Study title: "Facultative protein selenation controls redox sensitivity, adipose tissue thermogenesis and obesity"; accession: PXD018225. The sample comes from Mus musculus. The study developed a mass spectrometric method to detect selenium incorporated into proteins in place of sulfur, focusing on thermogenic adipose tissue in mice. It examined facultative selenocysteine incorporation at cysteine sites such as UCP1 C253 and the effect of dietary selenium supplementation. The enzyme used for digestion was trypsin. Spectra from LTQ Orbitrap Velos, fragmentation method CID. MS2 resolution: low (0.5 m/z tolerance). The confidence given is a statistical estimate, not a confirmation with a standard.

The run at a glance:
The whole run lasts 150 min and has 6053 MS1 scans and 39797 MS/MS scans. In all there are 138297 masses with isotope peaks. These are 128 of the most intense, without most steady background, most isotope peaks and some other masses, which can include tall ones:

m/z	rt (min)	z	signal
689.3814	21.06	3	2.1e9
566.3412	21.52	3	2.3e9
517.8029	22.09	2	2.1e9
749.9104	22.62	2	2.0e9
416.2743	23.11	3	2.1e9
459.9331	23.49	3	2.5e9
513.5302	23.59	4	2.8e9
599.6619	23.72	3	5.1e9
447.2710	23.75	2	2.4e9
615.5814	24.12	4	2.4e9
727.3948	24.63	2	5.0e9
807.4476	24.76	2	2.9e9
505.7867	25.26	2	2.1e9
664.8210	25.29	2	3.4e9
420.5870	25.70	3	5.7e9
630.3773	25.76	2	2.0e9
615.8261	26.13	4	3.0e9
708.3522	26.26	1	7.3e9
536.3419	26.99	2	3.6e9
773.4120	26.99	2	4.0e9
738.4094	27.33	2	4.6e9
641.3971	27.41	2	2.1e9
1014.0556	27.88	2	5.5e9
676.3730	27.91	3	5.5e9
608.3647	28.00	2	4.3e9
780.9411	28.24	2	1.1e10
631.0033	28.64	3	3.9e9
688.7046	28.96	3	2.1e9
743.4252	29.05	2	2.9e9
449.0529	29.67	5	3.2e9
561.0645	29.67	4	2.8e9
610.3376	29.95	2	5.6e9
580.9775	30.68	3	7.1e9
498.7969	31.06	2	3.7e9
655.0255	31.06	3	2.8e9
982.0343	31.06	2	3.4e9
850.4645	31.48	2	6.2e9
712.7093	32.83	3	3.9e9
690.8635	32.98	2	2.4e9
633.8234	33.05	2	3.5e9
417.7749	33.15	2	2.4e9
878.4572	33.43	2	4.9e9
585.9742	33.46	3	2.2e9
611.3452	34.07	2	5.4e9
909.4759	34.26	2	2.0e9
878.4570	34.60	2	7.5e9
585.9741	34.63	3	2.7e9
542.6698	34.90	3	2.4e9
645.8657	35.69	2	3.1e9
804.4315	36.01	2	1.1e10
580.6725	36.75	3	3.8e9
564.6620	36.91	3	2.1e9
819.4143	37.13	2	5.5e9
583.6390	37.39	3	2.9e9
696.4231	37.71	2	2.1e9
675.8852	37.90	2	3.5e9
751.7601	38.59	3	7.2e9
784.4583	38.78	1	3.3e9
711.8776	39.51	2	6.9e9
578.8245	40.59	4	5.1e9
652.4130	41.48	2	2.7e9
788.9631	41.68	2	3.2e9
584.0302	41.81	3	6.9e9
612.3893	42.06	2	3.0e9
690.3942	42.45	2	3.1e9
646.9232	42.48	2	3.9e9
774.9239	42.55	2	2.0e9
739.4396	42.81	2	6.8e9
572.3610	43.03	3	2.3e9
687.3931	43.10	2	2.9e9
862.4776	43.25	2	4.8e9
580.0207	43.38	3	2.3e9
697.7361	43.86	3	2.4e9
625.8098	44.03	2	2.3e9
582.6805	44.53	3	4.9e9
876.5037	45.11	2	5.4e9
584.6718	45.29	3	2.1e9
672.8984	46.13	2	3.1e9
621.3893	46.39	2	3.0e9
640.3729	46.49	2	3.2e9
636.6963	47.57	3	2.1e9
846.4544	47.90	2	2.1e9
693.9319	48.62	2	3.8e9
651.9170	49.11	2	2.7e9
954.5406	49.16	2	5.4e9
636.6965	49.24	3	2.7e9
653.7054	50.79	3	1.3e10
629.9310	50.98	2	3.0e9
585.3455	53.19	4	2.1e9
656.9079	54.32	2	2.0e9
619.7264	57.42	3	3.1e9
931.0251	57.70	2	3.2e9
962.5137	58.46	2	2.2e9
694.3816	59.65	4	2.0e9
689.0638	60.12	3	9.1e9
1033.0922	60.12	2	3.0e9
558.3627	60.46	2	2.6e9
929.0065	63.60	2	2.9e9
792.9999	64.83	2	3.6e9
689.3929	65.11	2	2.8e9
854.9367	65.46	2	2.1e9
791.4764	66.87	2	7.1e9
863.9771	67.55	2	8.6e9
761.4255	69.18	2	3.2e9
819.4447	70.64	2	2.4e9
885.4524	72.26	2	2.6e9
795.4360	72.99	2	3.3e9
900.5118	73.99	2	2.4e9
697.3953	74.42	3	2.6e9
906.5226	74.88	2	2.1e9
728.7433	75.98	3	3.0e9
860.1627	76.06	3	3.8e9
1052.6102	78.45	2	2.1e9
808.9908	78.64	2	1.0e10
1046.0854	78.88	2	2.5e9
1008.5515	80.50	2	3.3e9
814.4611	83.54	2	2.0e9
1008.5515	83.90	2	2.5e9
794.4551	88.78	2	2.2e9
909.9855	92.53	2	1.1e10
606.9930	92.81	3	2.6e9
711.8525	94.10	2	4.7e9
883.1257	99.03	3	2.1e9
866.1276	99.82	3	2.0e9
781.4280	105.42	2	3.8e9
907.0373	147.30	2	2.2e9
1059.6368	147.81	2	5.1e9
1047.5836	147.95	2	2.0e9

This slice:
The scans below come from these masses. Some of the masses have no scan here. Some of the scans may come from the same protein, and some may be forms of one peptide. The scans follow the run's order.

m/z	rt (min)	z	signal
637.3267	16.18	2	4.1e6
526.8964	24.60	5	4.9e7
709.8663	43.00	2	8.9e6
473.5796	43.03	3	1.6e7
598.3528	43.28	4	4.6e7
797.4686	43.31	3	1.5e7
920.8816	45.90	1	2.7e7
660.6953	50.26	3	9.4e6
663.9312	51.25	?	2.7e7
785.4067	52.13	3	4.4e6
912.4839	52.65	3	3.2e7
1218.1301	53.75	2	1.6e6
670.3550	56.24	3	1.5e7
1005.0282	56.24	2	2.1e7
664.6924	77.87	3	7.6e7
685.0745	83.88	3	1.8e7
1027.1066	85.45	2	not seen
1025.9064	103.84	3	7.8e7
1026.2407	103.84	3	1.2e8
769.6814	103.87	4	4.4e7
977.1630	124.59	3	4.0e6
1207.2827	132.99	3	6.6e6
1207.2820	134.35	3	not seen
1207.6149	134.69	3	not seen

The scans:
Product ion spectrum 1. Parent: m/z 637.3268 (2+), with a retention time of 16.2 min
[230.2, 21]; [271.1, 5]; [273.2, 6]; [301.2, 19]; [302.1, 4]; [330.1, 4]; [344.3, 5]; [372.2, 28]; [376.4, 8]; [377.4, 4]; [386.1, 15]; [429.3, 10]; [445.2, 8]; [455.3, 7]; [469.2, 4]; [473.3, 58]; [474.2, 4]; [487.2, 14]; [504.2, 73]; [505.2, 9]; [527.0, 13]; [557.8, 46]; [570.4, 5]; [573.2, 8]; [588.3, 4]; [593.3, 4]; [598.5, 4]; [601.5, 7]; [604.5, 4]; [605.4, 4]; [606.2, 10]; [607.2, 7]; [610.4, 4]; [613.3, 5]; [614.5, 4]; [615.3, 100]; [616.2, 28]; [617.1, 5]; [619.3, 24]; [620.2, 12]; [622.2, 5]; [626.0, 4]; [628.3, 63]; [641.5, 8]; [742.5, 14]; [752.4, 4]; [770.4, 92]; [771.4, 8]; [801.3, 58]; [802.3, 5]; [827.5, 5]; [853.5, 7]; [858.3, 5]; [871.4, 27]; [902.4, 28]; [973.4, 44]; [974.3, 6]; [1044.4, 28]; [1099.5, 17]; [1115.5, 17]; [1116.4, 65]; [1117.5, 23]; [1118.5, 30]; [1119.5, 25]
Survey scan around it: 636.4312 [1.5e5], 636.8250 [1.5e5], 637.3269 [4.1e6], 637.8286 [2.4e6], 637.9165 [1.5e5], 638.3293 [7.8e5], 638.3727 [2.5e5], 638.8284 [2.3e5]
Hits:
* (tmt)-AATPAETC(nem)R (prob. 0.99)
From: Leucine-rich repeat flightless-interacting protein 1 (Lrrfip1, Q3UZ39)
Peaks accounted for: 770.4 = b6, 504.2 = y3, 628.3 = p-H2O^2, 801.3 = y6, 473.3 = b3, 973.4 = y8, 372.2 = b2, 902.4 = y7, 871.4 = b7, 301.2 = b1, 1099.5 = b8, 386.1 = y2-NH3, 742.5 = a6, 487.2 = y3-NH3 or y8^2, 505.2 = y3+i, 641.5 = b5, 771.4 = b6+i, 445.2 = a3, 853.5 = b7-H2O, 455.3 = b3-H2O, 273.2 = a1, 974.3 = y8+i, 344.3 = a2, 613.3 = a5, 802.3 = y6+i, 570.4 = b4, 752.4 = b6-H2O, 474.2 = b3+i

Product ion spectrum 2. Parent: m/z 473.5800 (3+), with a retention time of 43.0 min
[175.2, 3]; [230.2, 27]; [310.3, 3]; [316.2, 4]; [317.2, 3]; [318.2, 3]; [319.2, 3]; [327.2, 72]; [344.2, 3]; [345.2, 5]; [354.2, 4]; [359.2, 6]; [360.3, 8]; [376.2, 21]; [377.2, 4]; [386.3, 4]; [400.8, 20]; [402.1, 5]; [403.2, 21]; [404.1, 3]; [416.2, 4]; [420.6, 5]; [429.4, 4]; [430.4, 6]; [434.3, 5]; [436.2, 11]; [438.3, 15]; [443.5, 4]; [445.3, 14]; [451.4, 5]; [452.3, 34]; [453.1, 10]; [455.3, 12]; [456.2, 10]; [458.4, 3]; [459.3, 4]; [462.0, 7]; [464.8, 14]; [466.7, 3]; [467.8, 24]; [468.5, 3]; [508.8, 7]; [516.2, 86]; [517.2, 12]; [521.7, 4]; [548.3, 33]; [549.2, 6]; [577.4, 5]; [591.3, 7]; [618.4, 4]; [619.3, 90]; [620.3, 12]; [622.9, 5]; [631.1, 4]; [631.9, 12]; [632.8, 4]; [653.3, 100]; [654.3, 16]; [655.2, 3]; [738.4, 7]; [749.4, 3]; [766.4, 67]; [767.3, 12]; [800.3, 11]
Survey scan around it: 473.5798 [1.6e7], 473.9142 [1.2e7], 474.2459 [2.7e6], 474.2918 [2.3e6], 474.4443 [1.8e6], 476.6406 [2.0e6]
Hits:
* (tmt)-FGNAFHLC(nem)R (prob. 0.99)
From: Pre-mRNA-processing-splicing factor 8 (Prpf8, Q99PV0)
Peaks accounted for: 653.3 = y4, 619.3 = b4, 516.2 = y3, 327.2 = y4^2, 766.4 = b5, 452.3 = b6^2, 548.3 = b3, 467.8 = p-H2O^3, 403.2 = y2, 400.8 = y5^2, 654.3 = y4+i, 517.2 = y3+i, 620.3 = b4+i, 767.3 = b5+i, 800.3 = y5, 436.2 = y6^2, 508.8 = b7^2, 549.2 = b3+i, 622.9 = b8^2, 434.3 = b2, 521.7 = y8^2, 416.2 = b2-H2O, 175.2 = y1, 404.1 = y2+i

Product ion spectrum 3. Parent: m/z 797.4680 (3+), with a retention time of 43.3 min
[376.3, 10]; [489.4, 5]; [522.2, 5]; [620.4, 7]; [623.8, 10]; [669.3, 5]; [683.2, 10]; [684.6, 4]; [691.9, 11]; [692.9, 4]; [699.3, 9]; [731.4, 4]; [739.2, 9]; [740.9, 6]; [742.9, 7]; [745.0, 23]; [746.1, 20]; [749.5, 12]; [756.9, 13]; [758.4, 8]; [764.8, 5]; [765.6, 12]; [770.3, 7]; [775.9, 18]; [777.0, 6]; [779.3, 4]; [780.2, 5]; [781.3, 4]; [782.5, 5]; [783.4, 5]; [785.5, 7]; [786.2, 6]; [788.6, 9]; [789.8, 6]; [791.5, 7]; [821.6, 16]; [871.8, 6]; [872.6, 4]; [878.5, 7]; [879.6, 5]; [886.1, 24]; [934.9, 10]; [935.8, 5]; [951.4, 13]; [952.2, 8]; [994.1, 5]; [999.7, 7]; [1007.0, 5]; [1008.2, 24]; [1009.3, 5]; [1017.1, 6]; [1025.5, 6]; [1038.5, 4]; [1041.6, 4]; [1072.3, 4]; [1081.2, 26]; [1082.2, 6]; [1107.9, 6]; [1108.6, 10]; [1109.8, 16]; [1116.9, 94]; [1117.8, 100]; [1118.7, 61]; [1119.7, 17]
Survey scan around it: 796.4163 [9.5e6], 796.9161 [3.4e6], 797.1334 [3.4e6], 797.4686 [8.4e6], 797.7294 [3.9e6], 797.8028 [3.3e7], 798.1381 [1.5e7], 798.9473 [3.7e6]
Hits:
* (tmt)-YEK(tmt)EK(tmt)FEEMIK(tmt) (prob. 0.99)
From: T-complex protein 1 subunit epsilon (Cct5, P80316)
Peaks accounted for: 886.1 = b8^2, 1008.2 = b10^2, 821.6 = b7^2, 756.9 = b6^2 or y8^2, 951.4 = b9^2, 749.5 = y4, 691.9 = y7^2, 934.9 = y9^2, 376.3 = y1, 623.8 = y9^3, 620.4 = y3, 878.5 = y5, 1025.5 = y6, 489.4 = y2, 522.2 = b2

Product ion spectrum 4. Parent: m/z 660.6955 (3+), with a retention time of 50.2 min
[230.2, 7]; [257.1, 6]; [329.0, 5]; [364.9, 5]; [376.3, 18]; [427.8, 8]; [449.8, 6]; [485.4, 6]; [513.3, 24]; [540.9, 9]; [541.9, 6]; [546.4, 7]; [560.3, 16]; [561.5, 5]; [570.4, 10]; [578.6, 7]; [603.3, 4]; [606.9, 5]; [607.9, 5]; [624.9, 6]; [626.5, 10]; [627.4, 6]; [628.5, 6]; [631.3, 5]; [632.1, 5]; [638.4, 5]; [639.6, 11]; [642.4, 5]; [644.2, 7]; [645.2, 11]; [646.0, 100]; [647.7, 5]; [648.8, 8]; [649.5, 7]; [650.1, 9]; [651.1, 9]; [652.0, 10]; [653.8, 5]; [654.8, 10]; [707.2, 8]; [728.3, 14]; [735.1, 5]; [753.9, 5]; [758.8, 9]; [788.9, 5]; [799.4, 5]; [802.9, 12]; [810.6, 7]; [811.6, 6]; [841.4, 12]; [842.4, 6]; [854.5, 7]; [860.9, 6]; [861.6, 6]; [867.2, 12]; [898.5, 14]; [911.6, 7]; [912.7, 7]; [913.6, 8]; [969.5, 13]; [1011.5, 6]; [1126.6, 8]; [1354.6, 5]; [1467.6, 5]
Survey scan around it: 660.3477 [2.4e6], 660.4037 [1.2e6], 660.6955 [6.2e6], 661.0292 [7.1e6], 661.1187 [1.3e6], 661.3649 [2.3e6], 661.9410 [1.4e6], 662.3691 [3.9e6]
Hits:
* (tmt)-ESNPALGIDC(nem)LHK(tmt) (prob. 0.99)
From: T-complex protein 1 subunit epsilon (Cct5, P80316)
Peaks accounted for: 513.3 = y2, 376.3 = y1, 560.3 = b3, 898.5 = b7, 728.3 = b5, 969.5 = y5, 841.4 = b6, 654.8 = p-H2O^3, 626.5 = y3, 570.4 = y7^2, 427.8 = y4^2, 1126.6 = b9, 854.5 = y4, 485.4 = y5^2, 1011.5 = b8, 449.8 = b7^2, 257.1 = y2^2, 842.4 = b6+i, 1467.6 = b11, 1354.6 = b10

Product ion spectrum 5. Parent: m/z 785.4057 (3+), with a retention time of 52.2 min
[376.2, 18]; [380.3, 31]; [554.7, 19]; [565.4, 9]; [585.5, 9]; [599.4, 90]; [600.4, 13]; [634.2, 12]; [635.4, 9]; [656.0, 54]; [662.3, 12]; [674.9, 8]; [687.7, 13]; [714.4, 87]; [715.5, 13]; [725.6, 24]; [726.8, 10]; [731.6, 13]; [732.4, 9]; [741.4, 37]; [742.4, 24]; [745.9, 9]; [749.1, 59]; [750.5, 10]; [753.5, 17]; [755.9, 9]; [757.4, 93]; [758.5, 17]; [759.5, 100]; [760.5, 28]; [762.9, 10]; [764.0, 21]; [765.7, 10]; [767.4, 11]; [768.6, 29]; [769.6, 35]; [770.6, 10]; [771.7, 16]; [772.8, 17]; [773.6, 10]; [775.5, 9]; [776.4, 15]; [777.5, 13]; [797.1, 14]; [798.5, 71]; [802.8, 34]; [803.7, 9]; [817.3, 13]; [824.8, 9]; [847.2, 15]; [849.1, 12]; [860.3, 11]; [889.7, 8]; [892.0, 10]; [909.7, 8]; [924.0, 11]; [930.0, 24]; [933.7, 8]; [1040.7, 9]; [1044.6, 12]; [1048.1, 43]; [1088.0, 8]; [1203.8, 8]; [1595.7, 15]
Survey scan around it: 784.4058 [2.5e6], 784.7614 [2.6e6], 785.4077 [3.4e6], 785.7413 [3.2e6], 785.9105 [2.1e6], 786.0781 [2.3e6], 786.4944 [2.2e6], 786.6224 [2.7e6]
Hits:
* (tmt)-DRDLYTDSDWVPPPPPVR (prob. 0.90)
From: RNA-binding protein 15 (Rbm15, Q0VBL3)
Peaks accounted for: 759.5 = y7, 798.5 = b11^2, 749.1 = b10^2, 656.0 = b9^2, 741.4 = y7-H2O, 380.3 = y7^2, 760.5 = y7+i, 554.7 = b7^2, 1595.7 = b11, 847.2 = b12^2, 662.3 = y6, 1044.6 = y9, 565.4 = y5

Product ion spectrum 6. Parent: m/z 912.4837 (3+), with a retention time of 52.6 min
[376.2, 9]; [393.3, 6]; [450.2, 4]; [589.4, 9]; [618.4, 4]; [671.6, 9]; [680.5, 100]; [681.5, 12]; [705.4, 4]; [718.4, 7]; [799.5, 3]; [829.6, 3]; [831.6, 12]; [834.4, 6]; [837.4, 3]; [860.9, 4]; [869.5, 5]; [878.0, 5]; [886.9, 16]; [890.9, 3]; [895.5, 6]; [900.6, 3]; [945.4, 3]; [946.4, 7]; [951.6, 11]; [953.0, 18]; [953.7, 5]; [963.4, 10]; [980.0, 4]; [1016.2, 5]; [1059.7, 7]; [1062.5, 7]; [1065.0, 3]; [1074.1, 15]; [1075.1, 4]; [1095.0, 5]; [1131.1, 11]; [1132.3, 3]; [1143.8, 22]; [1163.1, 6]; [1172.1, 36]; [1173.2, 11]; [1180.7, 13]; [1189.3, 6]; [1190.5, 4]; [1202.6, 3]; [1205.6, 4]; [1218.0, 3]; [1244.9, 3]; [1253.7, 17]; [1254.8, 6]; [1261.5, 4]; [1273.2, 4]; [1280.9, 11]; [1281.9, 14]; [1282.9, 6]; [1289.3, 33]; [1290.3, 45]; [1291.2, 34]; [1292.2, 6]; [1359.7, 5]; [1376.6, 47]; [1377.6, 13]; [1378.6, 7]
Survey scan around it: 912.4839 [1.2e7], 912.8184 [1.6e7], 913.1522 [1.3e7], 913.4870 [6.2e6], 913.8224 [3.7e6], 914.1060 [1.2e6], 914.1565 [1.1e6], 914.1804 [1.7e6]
Hits:
* (tmt)-YGPASEEVQADSGIRDLENVK(tmt) (prob. 0.99)
From: Rho guanine nucleotide exchange factor 12 (Arhgef12, Q8R4H2)
Peaks accounted for: 680.5 = y10^2, 1376.6 = b11, 1172.1 = y20^2, 1143.8 = y19^2, 953.0 = b16^2, 1074.1 = b18^2, 1377.6 = b11+i, 1180.7 = b20^2, 831.6 = y5, 1131.1 = b19^2, 951.6 = y15^2, 963.4 = b7, 589.4 = y3, 376.2 = y1, 1059.7 = y17^2, 1062.5 = b8, 718.4 = y4, 895.5 = b15^2, 834.4 = b6, 393.3 = b1, 1359.7 = y10, 1016.2 = y16^2, 1095.0 = y18^2, 705.4 = b5, 618.4 = b4, 450.2 = b2, 1261.5 = b10, 945.4 = b7-H2O, 837.4 = y13^2

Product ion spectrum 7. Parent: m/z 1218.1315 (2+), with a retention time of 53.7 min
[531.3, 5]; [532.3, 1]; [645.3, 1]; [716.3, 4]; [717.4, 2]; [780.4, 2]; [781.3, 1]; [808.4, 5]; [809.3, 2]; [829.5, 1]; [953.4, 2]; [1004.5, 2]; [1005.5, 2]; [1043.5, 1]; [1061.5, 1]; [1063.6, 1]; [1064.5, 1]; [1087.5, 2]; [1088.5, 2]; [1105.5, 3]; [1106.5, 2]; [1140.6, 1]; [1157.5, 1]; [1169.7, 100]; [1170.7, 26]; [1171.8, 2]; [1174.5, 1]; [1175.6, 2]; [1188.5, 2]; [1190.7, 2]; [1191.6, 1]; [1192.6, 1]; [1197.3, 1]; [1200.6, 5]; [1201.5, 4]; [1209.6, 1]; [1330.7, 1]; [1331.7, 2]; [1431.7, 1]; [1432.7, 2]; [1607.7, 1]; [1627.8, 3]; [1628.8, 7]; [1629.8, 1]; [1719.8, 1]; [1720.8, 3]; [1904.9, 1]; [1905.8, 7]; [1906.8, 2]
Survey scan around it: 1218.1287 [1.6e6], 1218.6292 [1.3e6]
Hits:
* (tmt)-EGDGGYPVTIPGPHLPVSEER (prob. 0.90)
From: Rho guanine nucleotide exchange factor 12 (Arhgef12, Q8R4H2)
Peaks accounted for: 808.4 = b6, 531.3 = b3, 716.3 = y6, 1627.8 = y15, 1105.5 = b9, 1106.5 = b9+i, 809.3 = b6+i, 780.4 = a6, 1088.5 = b9-NH3, 1087.5 = b9-H2O, 717.4 = y6+i, 1063.6 = y9, 532.3 = b3+i

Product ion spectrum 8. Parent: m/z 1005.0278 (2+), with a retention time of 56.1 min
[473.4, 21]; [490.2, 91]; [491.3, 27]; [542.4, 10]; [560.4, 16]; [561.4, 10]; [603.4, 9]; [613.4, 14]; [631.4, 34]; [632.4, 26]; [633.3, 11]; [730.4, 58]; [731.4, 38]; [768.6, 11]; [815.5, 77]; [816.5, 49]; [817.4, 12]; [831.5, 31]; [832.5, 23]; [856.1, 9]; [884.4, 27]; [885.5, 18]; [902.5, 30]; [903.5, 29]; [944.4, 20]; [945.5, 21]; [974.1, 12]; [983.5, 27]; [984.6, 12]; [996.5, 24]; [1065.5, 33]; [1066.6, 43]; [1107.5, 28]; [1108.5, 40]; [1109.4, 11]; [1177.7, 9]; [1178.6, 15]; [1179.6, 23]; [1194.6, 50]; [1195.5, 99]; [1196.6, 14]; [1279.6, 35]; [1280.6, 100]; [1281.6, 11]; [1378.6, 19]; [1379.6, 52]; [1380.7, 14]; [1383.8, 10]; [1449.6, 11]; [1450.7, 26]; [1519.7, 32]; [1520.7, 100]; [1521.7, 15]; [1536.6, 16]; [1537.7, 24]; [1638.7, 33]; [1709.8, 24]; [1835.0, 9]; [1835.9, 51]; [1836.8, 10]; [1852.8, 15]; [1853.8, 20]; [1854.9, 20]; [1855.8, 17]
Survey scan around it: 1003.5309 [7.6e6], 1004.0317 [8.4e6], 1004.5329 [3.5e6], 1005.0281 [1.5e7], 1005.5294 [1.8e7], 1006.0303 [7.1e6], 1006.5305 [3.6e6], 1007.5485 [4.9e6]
Hits:
* (tmt)-AATSAVTAYEPLDSLDR (prob. 0.99)
From: RNA-binding protein 15 (Rbm15, Q0VBL3)
Peaks accounted for: 490.2 = y4, 815.5 = y7, 730.4 = b6, 1194.6 = b10, 816.5 = y7+i, 1279.6 = y11, 631.4 = b5, 1065.5 = b9, 1519.7 = b13, 831.5 = b7, 902.5 = b8, 1107.5 = y9, 884.4 = b8-H2O, 491.3 = y4+i, 473.4 = b3, 944.4 = y8, 1378.6 = y12, 885.5 = b8-H2O+i, 1536.6 = y14, 560.4 = b4, 1178.6 = y10, 613.4 = b5-H2O, 1449.6 = y13, 542.4 = b4-H2O, 603.4 = a5, 1835.0 = b16

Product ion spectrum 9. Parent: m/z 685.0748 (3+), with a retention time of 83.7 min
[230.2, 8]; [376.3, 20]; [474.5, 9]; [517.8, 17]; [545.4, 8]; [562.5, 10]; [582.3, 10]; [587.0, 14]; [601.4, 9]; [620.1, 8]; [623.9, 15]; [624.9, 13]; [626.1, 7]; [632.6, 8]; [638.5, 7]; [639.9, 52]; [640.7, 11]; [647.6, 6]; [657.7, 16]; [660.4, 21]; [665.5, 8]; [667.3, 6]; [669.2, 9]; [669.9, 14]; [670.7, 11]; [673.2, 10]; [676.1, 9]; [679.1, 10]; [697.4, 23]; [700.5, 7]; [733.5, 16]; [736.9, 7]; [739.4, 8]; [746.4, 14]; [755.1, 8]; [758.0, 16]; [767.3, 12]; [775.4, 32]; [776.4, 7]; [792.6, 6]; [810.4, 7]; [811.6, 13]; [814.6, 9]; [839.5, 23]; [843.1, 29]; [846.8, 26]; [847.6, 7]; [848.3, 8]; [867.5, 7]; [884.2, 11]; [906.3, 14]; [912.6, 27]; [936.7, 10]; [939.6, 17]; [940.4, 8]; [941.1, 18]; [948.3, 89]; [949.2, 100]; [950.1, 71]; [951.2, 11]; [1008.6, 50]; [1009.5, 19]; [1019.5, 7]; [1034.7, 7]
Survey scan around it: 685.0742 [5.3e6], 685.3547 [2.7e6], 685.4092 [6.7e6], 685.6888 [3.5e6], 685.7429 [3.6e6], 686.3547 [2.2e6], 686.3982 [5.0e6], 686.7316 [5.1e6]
Hits:
* (tmt)-MALDDMISTLK(tmt)K(tmt) (prob. 0.99)
From: T-complex protein 1 subunit gamma (Cct3, P80318)
Peaks accounted for: 639.9 = y7^2, 775.4 = b5, 839.5 = b11^2, 697.4 = y8^2, 660.4 = b4, 376.3 = y1, 733.5 = y2, 906.3 = b6, 811.6 = y10^2, 679.1 = p-H2O^3, 474.5 = y4^2, 755.1 = y9^2, 545.4 = b3, 1034.7 = y5, 776.4 = b5+i, 1019.5 = b7

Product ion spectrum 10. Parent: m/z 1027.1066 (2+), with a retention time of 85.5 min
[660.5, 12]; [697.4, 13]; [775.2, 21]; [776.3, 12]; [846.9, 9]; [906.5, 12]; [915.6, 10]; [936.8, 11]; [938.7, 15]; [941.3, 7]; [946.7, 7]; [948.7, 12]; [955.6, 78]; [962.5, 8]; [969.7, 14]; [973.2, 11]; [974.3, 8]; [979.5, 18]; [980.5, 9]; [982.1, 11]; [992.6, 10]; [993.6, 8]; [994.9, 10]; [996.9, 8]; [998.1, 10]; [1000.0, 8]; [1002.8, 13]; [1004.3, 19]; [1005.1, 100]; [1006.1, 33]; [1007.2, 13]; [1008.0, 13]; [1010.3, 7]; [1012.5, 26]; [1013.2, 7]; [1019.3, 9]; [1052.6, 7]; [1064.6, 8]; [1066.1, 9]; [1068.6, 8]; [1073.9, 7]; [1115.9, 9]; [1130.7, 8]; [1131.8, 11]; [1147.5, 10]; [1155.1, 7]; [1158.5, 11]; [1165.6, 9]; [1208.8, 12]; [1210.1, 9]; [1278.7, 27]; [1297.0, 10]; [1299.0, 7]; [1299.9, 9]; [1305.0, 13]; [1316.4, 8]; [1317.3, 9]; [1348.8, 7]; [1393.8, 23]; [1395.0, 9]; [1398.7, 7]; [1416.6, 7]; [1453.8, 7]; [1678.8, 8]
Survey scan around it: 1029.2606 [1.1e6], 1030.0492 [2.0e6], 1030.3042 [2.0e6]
The same neutral mass as scan 9, in a different charge state, but 2 min later. Shared peaks include that scan's b4, b5, b6 and y8^2.
Hits:
* (tmt)-MALDDMISTLK(tmt)K(tmt) (prob. 0.90)
From: T-complex protein 1 subunit gamma (Cct3, P80318)
Peaks accounted for: 1278.7 = y7, 1393.8 = y8, 775.2 = b5, 697.4 = y8^2, 660.5 = b4, 906.5 = b6, 776.3 = b5+i, 846.9 = y11^2 or y3, 1130.7 = y6-NH3

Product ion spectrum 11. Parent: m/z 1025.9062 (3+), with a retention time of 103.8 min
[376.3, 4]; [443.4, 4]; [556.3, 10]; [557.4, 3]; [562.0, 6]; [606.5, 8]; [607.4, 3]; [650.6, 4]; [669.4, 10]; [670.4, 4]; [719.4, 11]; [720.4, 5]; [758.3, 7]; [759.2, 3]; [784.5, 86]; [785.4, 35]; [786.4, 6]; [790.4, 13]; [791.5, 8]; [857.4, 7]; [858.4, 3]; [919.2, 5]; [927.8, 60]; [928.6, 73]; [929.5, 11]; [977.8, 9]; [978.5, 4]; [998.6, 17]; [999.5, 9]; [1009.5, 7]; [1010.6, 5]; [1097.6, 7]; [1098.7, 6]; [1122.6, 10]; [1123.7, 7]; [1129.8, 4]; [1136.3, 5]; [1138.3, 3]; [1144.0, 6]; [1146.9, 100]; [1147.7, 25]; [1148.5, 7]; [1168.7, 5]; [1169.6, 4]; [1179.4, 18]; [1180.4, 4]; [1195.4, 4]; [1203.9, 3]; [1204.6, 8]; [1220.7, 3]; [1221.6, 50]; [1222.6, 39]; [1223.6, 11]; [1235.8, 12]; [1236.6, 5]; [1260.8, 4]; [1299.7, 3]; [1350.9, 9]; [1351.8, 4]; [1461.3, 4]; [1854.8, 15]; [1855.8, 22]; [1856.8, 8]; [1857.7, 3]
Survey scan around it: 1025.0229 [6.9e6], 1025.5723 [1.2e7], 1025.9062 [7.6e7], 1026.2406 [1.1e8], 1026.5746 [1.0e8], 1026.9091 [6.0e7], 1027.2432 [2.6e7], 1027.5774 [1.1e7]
Hits:
* (tmt)-NVLLDPQLVPGGGASEMAVAHALTEK(tmt) (prob. 0.99)
From: T-complex protein 1 subunit gamma (Cct3, P80318)
Peaks accounted for: 1146.9 = y21^2, 784.5 = b5, 927.8 = y17^2, 1221.6 = b9, 1222.6 = b9+i, 785.4 = b5+i, 1179.4 = b22^2, 998.6 = y7, 1854.8 = y17, 790.4 = y5, 1235.8 = b23^2, 719.4 = y4, 669.4 = b4, 1122.6 = b8, 556.3 = b3, 999.5 = y7+i, 1350.9 = b25^2, 977.8 = y18^2, 606.5 = y3, 791.5 = y5+i, 1097.6 = y8, 1123.7 = b8+i, 758.3 = y12^2, 1009.5 = b7, 1098.7 = y8+i, 720.4 = y4+i, 1168.7 = y9, 1010.6 = b7+i, 670.4 = b4+i, 443.4 = b2, 1169.6 = y9+i, 1260.8 = y23^2, 650.6 = y10^2, 376.3 = y1, 1299.7 = y10, 557.4 = b3+i, 607.4 = y3+i

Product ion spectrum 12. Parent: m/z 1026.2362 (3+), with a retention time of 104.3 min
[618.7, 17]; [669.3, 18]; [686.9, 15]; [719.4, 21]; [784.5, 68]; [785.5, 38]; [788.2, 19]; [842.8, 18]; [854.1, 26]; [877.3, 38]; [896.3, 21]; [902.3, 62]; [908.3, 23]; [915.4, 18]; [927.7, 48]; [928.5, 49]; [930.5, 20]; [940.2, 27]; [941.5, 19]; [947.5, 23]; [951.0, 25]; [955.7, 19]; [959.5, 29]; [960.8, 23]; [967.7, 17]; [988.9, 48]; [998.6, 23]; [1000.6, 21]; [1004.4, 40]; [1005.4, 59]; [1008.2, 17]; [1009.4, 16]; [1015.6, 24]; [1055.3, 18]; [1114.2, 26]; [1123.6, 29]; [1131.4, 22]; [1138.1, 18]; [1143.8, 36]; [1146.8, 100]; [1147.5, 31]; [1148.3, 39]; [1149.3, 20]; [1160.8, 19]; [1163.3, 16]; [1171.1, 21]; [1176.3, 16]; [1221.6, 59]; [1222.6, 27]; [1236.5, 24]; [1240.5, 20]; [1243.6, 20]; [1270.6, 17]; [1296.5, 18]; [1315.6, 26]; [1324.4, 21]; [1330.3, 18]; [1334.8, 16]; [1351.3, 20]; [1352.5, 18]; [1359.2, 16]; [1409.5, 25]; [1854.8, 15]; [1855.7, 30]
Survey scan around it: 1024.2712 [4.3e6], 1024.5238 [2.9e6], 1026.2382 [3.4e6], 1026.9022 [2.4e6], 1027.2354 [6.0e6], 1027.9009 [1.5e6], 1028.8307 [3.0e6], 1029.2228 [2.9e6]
Hits: unknown

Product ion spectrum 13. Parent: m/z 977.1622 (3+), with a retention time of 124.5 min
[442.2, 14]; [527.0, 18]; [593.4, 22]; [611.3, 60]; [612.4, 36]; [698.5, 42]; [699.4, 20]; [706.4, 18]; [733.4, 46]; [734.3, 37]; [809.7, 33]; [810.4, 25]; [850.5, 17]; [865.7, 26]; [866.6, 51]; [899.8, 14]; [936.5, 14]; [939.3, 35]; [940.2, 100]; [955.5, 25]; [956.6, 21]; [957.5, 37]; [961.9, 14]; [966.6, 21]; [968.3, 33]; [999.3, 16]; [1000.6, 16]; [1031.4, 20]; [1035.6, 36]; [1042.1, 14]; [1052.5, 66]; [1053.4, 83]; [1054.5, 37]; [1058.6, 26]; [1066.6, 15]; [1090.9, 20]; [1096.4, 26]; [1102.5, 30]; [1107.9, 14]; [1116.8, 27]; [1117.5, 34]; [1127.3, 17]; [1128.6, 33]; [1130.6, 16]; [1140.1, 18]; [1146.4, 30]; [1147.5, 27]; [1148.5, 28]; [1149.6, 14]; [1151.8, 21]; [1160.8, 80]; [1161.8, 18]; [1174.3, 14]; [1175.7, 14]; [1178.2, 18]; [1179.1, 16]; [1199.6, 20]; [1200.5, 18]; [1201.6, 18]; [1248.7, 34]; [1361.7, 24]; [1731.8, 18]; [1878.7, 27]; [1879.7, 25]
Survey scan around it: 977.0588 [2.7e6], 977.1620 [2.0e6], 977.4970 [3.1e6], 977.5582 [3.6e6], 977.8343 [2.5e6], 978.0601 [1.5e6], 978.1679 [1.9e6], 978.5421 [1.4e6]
Hits:
* (tmt)-EFNIPEAGSSC(nem)GALFPSAVSPPELR (prob. 0.90)
From: Transient receptor potential cation channel subfamily M member 7 (Trpm7, Q923J1)
Peaks accounted for: 1052.5 = y10, 611.3 = y5, 733.4 = b4, 698.5 = y6, 939.3 = b15^2, 809.7 = b13^2, 1116.8 = b19^2, 865.7 = b14^2, 955.5 = y9, 593.4 = y5-H2O, 1031.4 = b17^2, 699.4 = y6+i, 1199.6 = y11, 1200.5 = y11+i, 527.0 = y10^2, 850.5 = y8-H2O

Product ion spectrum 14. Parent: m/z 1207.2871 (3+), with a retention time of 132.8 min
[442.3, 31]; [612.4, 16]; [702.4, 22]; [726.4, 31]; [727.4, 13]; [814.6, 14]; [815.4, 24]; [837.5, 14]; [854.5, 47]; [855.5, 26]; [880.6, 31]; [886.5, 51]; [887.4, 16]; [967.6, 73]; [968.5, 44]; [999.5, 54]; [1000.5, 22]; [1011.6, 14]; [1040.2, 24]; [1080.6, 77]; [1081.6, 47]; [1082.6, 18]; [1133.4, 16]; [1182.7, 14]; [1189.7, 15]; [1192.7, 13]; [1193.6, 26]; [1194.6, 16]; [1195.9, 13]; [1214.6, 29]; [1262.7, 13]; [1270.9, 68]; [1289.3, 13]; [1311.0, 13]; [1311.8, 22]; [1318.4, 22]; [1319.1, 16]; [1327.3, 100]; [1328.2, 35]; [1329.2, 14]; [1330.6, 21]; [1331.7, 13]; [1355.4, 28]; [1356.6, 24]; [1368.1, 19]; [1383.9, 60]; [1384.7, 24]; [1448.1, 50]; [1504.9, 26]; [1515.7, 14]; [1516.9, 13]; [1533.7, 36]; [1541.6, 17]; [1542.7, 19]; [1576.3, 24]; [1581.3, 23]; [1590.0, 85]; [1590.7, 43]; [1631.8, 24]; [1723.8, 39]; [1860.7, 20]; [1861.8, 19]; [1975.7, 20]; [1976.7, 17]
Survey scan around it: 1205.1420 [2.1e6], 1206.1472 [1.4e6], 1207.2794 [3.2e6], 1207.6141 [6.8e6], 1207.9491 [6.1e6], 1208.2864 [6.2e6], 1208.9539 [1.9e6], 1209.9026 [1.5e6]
Hits:
* (tmt)-ETGANLAIC(nem)QWGFDDEANHLLLQNGLPAVR (prob. 0.99)
From: T-complex protein 1 subunit epsilon (Cct5, P80316)
Peaks accounted for: 1327.3 = b21^2, 1590.0 = b26^2, 1080.6 = y10, 967.6 = y9, 1270.9 = b20^2, 1383.9 = b22^2, 999.5 = b8, 886.5 = b7, 1448.1 = b23^2, 1081.6 = y10+i, 854.5 = y8, 968.5 = y9+i, 1723.8 = b29^2, 1533.7 = b25^2, 726.4 = y7, 442.3 = y4, 880.6 = y16^2, 1504.9 = b24^2, 1193.6 = y11, 855.5 = y8+i, 1040.2 = y19^2, 815.4 = b6, 702.4 = b5, 1000.5 = b8+i, 1860.7 = b14, 1368.1 = y23^2, 1542.7 = b11+i, 1861.8 = b14+i, 1541.6 = b11, 1194.6 = y11+i, 1133.4 = y20^2, 887.4 = b7+i, 612.4 = y6, 837.5 = y8-NH3, 1011.6 = y18^2, 727.4 = y7+i, 1311.0 = y22^2, 1516.9 = y26^2

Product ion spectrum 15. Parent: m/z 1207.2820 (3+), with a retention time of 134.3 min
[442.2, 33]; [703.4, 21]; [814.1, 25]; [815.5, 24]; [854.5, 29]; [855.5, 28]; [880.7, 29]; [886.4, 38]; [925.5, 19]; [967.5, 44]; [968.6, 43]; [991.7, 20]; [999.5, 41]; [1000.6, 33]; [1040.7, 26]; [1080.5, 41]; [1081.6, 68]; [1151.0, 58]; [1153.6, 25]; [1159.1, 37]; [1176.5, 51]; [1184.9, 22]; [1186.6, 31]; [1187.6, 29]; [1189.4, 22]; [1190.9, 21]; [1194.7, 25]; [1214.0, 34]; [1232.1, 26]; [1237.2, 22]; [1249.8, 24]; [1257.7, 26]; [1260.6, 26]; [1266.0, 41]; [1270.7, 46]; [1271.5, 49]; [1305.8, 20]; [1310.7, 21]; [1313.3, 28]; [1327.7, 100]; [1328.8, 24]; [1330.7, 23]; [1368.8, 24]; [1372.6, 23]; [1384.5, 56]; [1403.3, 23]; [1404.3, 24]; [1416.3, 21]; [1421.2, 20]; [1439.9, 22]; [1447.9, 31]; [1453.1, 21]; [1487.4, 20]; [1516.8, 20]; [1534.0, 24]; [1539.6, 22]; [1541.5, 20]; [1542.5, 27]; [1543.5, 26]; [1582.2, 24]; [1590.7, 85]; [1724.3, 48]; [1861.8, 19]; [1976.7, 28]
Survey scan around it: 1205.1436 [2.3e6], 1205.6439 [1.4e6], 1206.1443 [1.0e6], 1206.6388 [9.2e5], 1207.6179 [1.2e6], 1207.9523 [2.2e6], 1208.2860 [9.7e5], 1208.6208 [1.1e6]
The same precursor as scan 14, but 2 min later. Recurring here: that scan's b20^2, b23^2, y4, y8, y9, y10, y16^2 and y26^2.
Hits:
* (tmt)-ETGANLAIC(nem)QWGFDDEANHLLLQNGLPAVR (prob. 0.90)
From: T-complex protein 1 subunit epsilon (Cct5, P80316)
Peaks accounted for: 1270.7 = b20^2, 967.5 = y9, 999.5 = b8, 1080.5 = y10, 886.4 = b7, 1214.0 = b19^2, 442.2 = y4, 1000.6 = b8+i, 1447.9 = b23^2, 854.5 = y8, 880.7 = y16^2, 814.1 = y15-H2O^2, 815.5 = b6, 1330.7 = y12, 1403.3 = y24^2, 1516.8 = y26^2

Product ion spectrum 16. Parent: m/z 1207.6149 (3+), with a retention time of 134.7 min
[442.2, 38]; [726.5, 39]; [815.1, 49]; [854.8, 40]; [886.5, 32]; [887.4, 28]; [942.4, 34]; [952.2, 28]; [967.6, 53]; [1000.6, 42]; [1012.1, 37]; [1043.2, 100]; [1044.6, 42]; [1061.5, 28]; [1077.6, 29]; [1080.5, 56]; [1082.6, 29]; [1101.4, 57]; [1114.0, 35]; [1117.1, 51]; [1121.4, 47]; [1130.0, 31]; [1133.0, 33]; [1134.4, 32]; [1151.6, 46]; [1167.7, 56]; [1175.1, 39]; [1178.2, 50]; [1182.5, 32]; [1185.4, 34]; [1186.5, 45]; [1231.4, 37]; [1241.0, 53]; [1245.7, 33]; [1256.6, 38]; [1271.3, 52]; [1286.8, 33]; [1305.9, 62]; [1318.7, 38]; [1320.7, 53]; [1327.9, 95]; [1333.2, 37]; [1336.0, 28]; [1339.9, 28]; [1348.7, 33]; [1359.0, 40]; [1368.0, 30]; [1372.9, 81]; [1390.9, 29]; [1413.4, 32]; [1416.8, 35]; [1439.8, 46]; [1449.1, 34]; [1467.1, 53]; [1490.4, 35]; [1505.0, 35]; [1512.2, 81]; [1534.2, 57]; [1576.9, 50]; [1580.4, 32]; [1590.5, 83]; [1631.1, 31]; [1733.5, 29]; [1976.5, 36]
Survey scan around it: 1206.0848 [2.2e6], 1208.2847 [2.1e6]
Hits:
* (tmt)-ETGAN(deam)LAIC(nem)QWGFDDEANHLLLQNGLPAVR (prob. 0.45)
* (tmt)-ETGANLAIC(nem)Q(deam)WGFDDEANHLLLQNGLPAVR (prob. 0.10)
* (tmt)-ETGANLAIC(nem)QWGFDDEANHLLLQNGLPAVR picked at isotope +1 (prob. 0.05)
* (tmt)-ETGANLAIC(nem)QWGFDDEAN(deam)HLLLQNGLPAVR (prob. 0.05)
From: T-complex protein 1 subunit epsilon (Cct5, P80316), if the peptide is right
Fragments explained for the leading candidate: 1327.9 = b21^2, 1590.5 = b26^2, 1534.2 = b25^2, 1080.5 = y10, 967.6 = y9, 1271.3 = b20^2, 1044.6 = b16-H2O^2, 1000.6 = b8, 726.5 = y7, 442.2 = y4, 1133.0 = y20^2, 1368.0 = y23^2, 1082.6 = y29-H2O^3 or y29-NH3^3, 1339.9 = b10-NH3

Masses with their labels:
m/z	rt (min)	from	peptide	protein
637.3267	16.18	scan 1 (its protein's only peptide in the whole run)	(tmt)-AATPAETC(nem)R	Lrrfip1 (rests on one peptide)
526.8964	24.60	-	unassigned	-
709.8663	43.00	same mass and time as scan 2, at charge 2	(tmt)-FGNAFHLC(nem)R	Prpf8
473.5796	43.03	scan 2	(tmt)-FGNAFHLC(nem)R	Prpf8
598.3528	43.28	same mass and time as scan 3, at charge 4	(tmt)-YEK(tmt)EK(tmt)FEEMIK(tmt)	Cct5
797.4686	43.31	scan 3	(tmt)-YEK(tmt)EK(tmt)FEEMIK(tmt)	Cct5
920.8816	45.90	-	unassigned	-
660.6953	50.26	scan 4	(tmt)-ESNPALGIDC(nem)LHK(tmt)	Cct5
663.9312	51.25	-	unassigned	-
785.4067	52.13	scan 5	(tmt)-DRDLYTDSDWVPPPPPVR	Rbm15
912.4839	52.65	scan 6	(tmt)-YGPASEEVQADSGIRDLENVK(tmt)	Arhgef12
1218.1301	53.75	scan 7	(tmt)-EGDGGYPVTIPGPHLPVSEER	Arhgef12
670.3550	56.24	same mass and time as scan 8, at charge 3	(tmt)-AATSAVTAYEPLDSLDR	Rbm15
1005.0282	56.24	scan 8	(tmt)-AATSAVTAYEPLDSLDR	Rbm15
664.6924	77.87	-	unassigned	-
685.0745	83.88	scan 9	(tmt)-MALDDMISTLK(tmt)K(tmt)	Cct3
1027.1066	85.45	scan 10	(tmt)-MALDDMISTLK(tmt)K(tmt)	Cct3
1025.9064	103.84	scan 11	(tmt)-NVLLDPQLVPGGGASEMAVAHALTEK(tmt)	Cct3
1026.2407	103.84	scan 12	unassigned	-
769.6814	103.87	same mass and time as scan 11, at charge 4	(tmt)-NVLLDPQLVPGGGASEMAVAHALTEK(tmt)	Cct3
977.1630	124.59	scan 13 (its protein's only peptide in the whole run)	(tmt)-EFNIPEAGSSC(nem)GALFPSAVSPPELR	Trpm7 (rests on one peptide)
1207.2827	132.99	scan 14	(tmt)-ETGANLAIC(nem)QWGFDDEANHLLLQNGLPAVR	Cct5
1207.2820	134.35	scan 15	(tmt)-ETGANLAIC(nem)QWGFDDEANHLLLQNGLPAVR	Cct5
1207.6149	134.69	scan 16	(tmt)-ETGAN(deam)LAIC(nem)QWGFDDEANHLLLQNGLPAVR (only a guess)	Cct5, if the peptide is right

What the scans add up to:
- Scans 3, 4, 14 and 15: 3 peptides of T-complex protein 1 subunit epsilon (Cct5, P80316). These scans cover residues 280-290, 294-323 and 484-496 of its 541 residues. Scan 16 may belong here too.
- Scans 5 and 8: 2 peptides of RNA-binding protein 15 (Rbm15, Q0VBL3). These scans cover residues 576-593 and 599-615 of its 962 residues.
- Scans 6 and 7: 2 peptides of Rho guanine nucleotide exchange factor 12 (Arhgef12, Q8R4H2). These scans cover residues 1227-1247 and 1284-1304 of its 1543 residues.
- Scans 9, 10 and 11: 2 peptides of T-complex protein 1 subunit gamma (Cct3, P80318). These scans cover residues 128-139 and 400-425 of its 545 residues.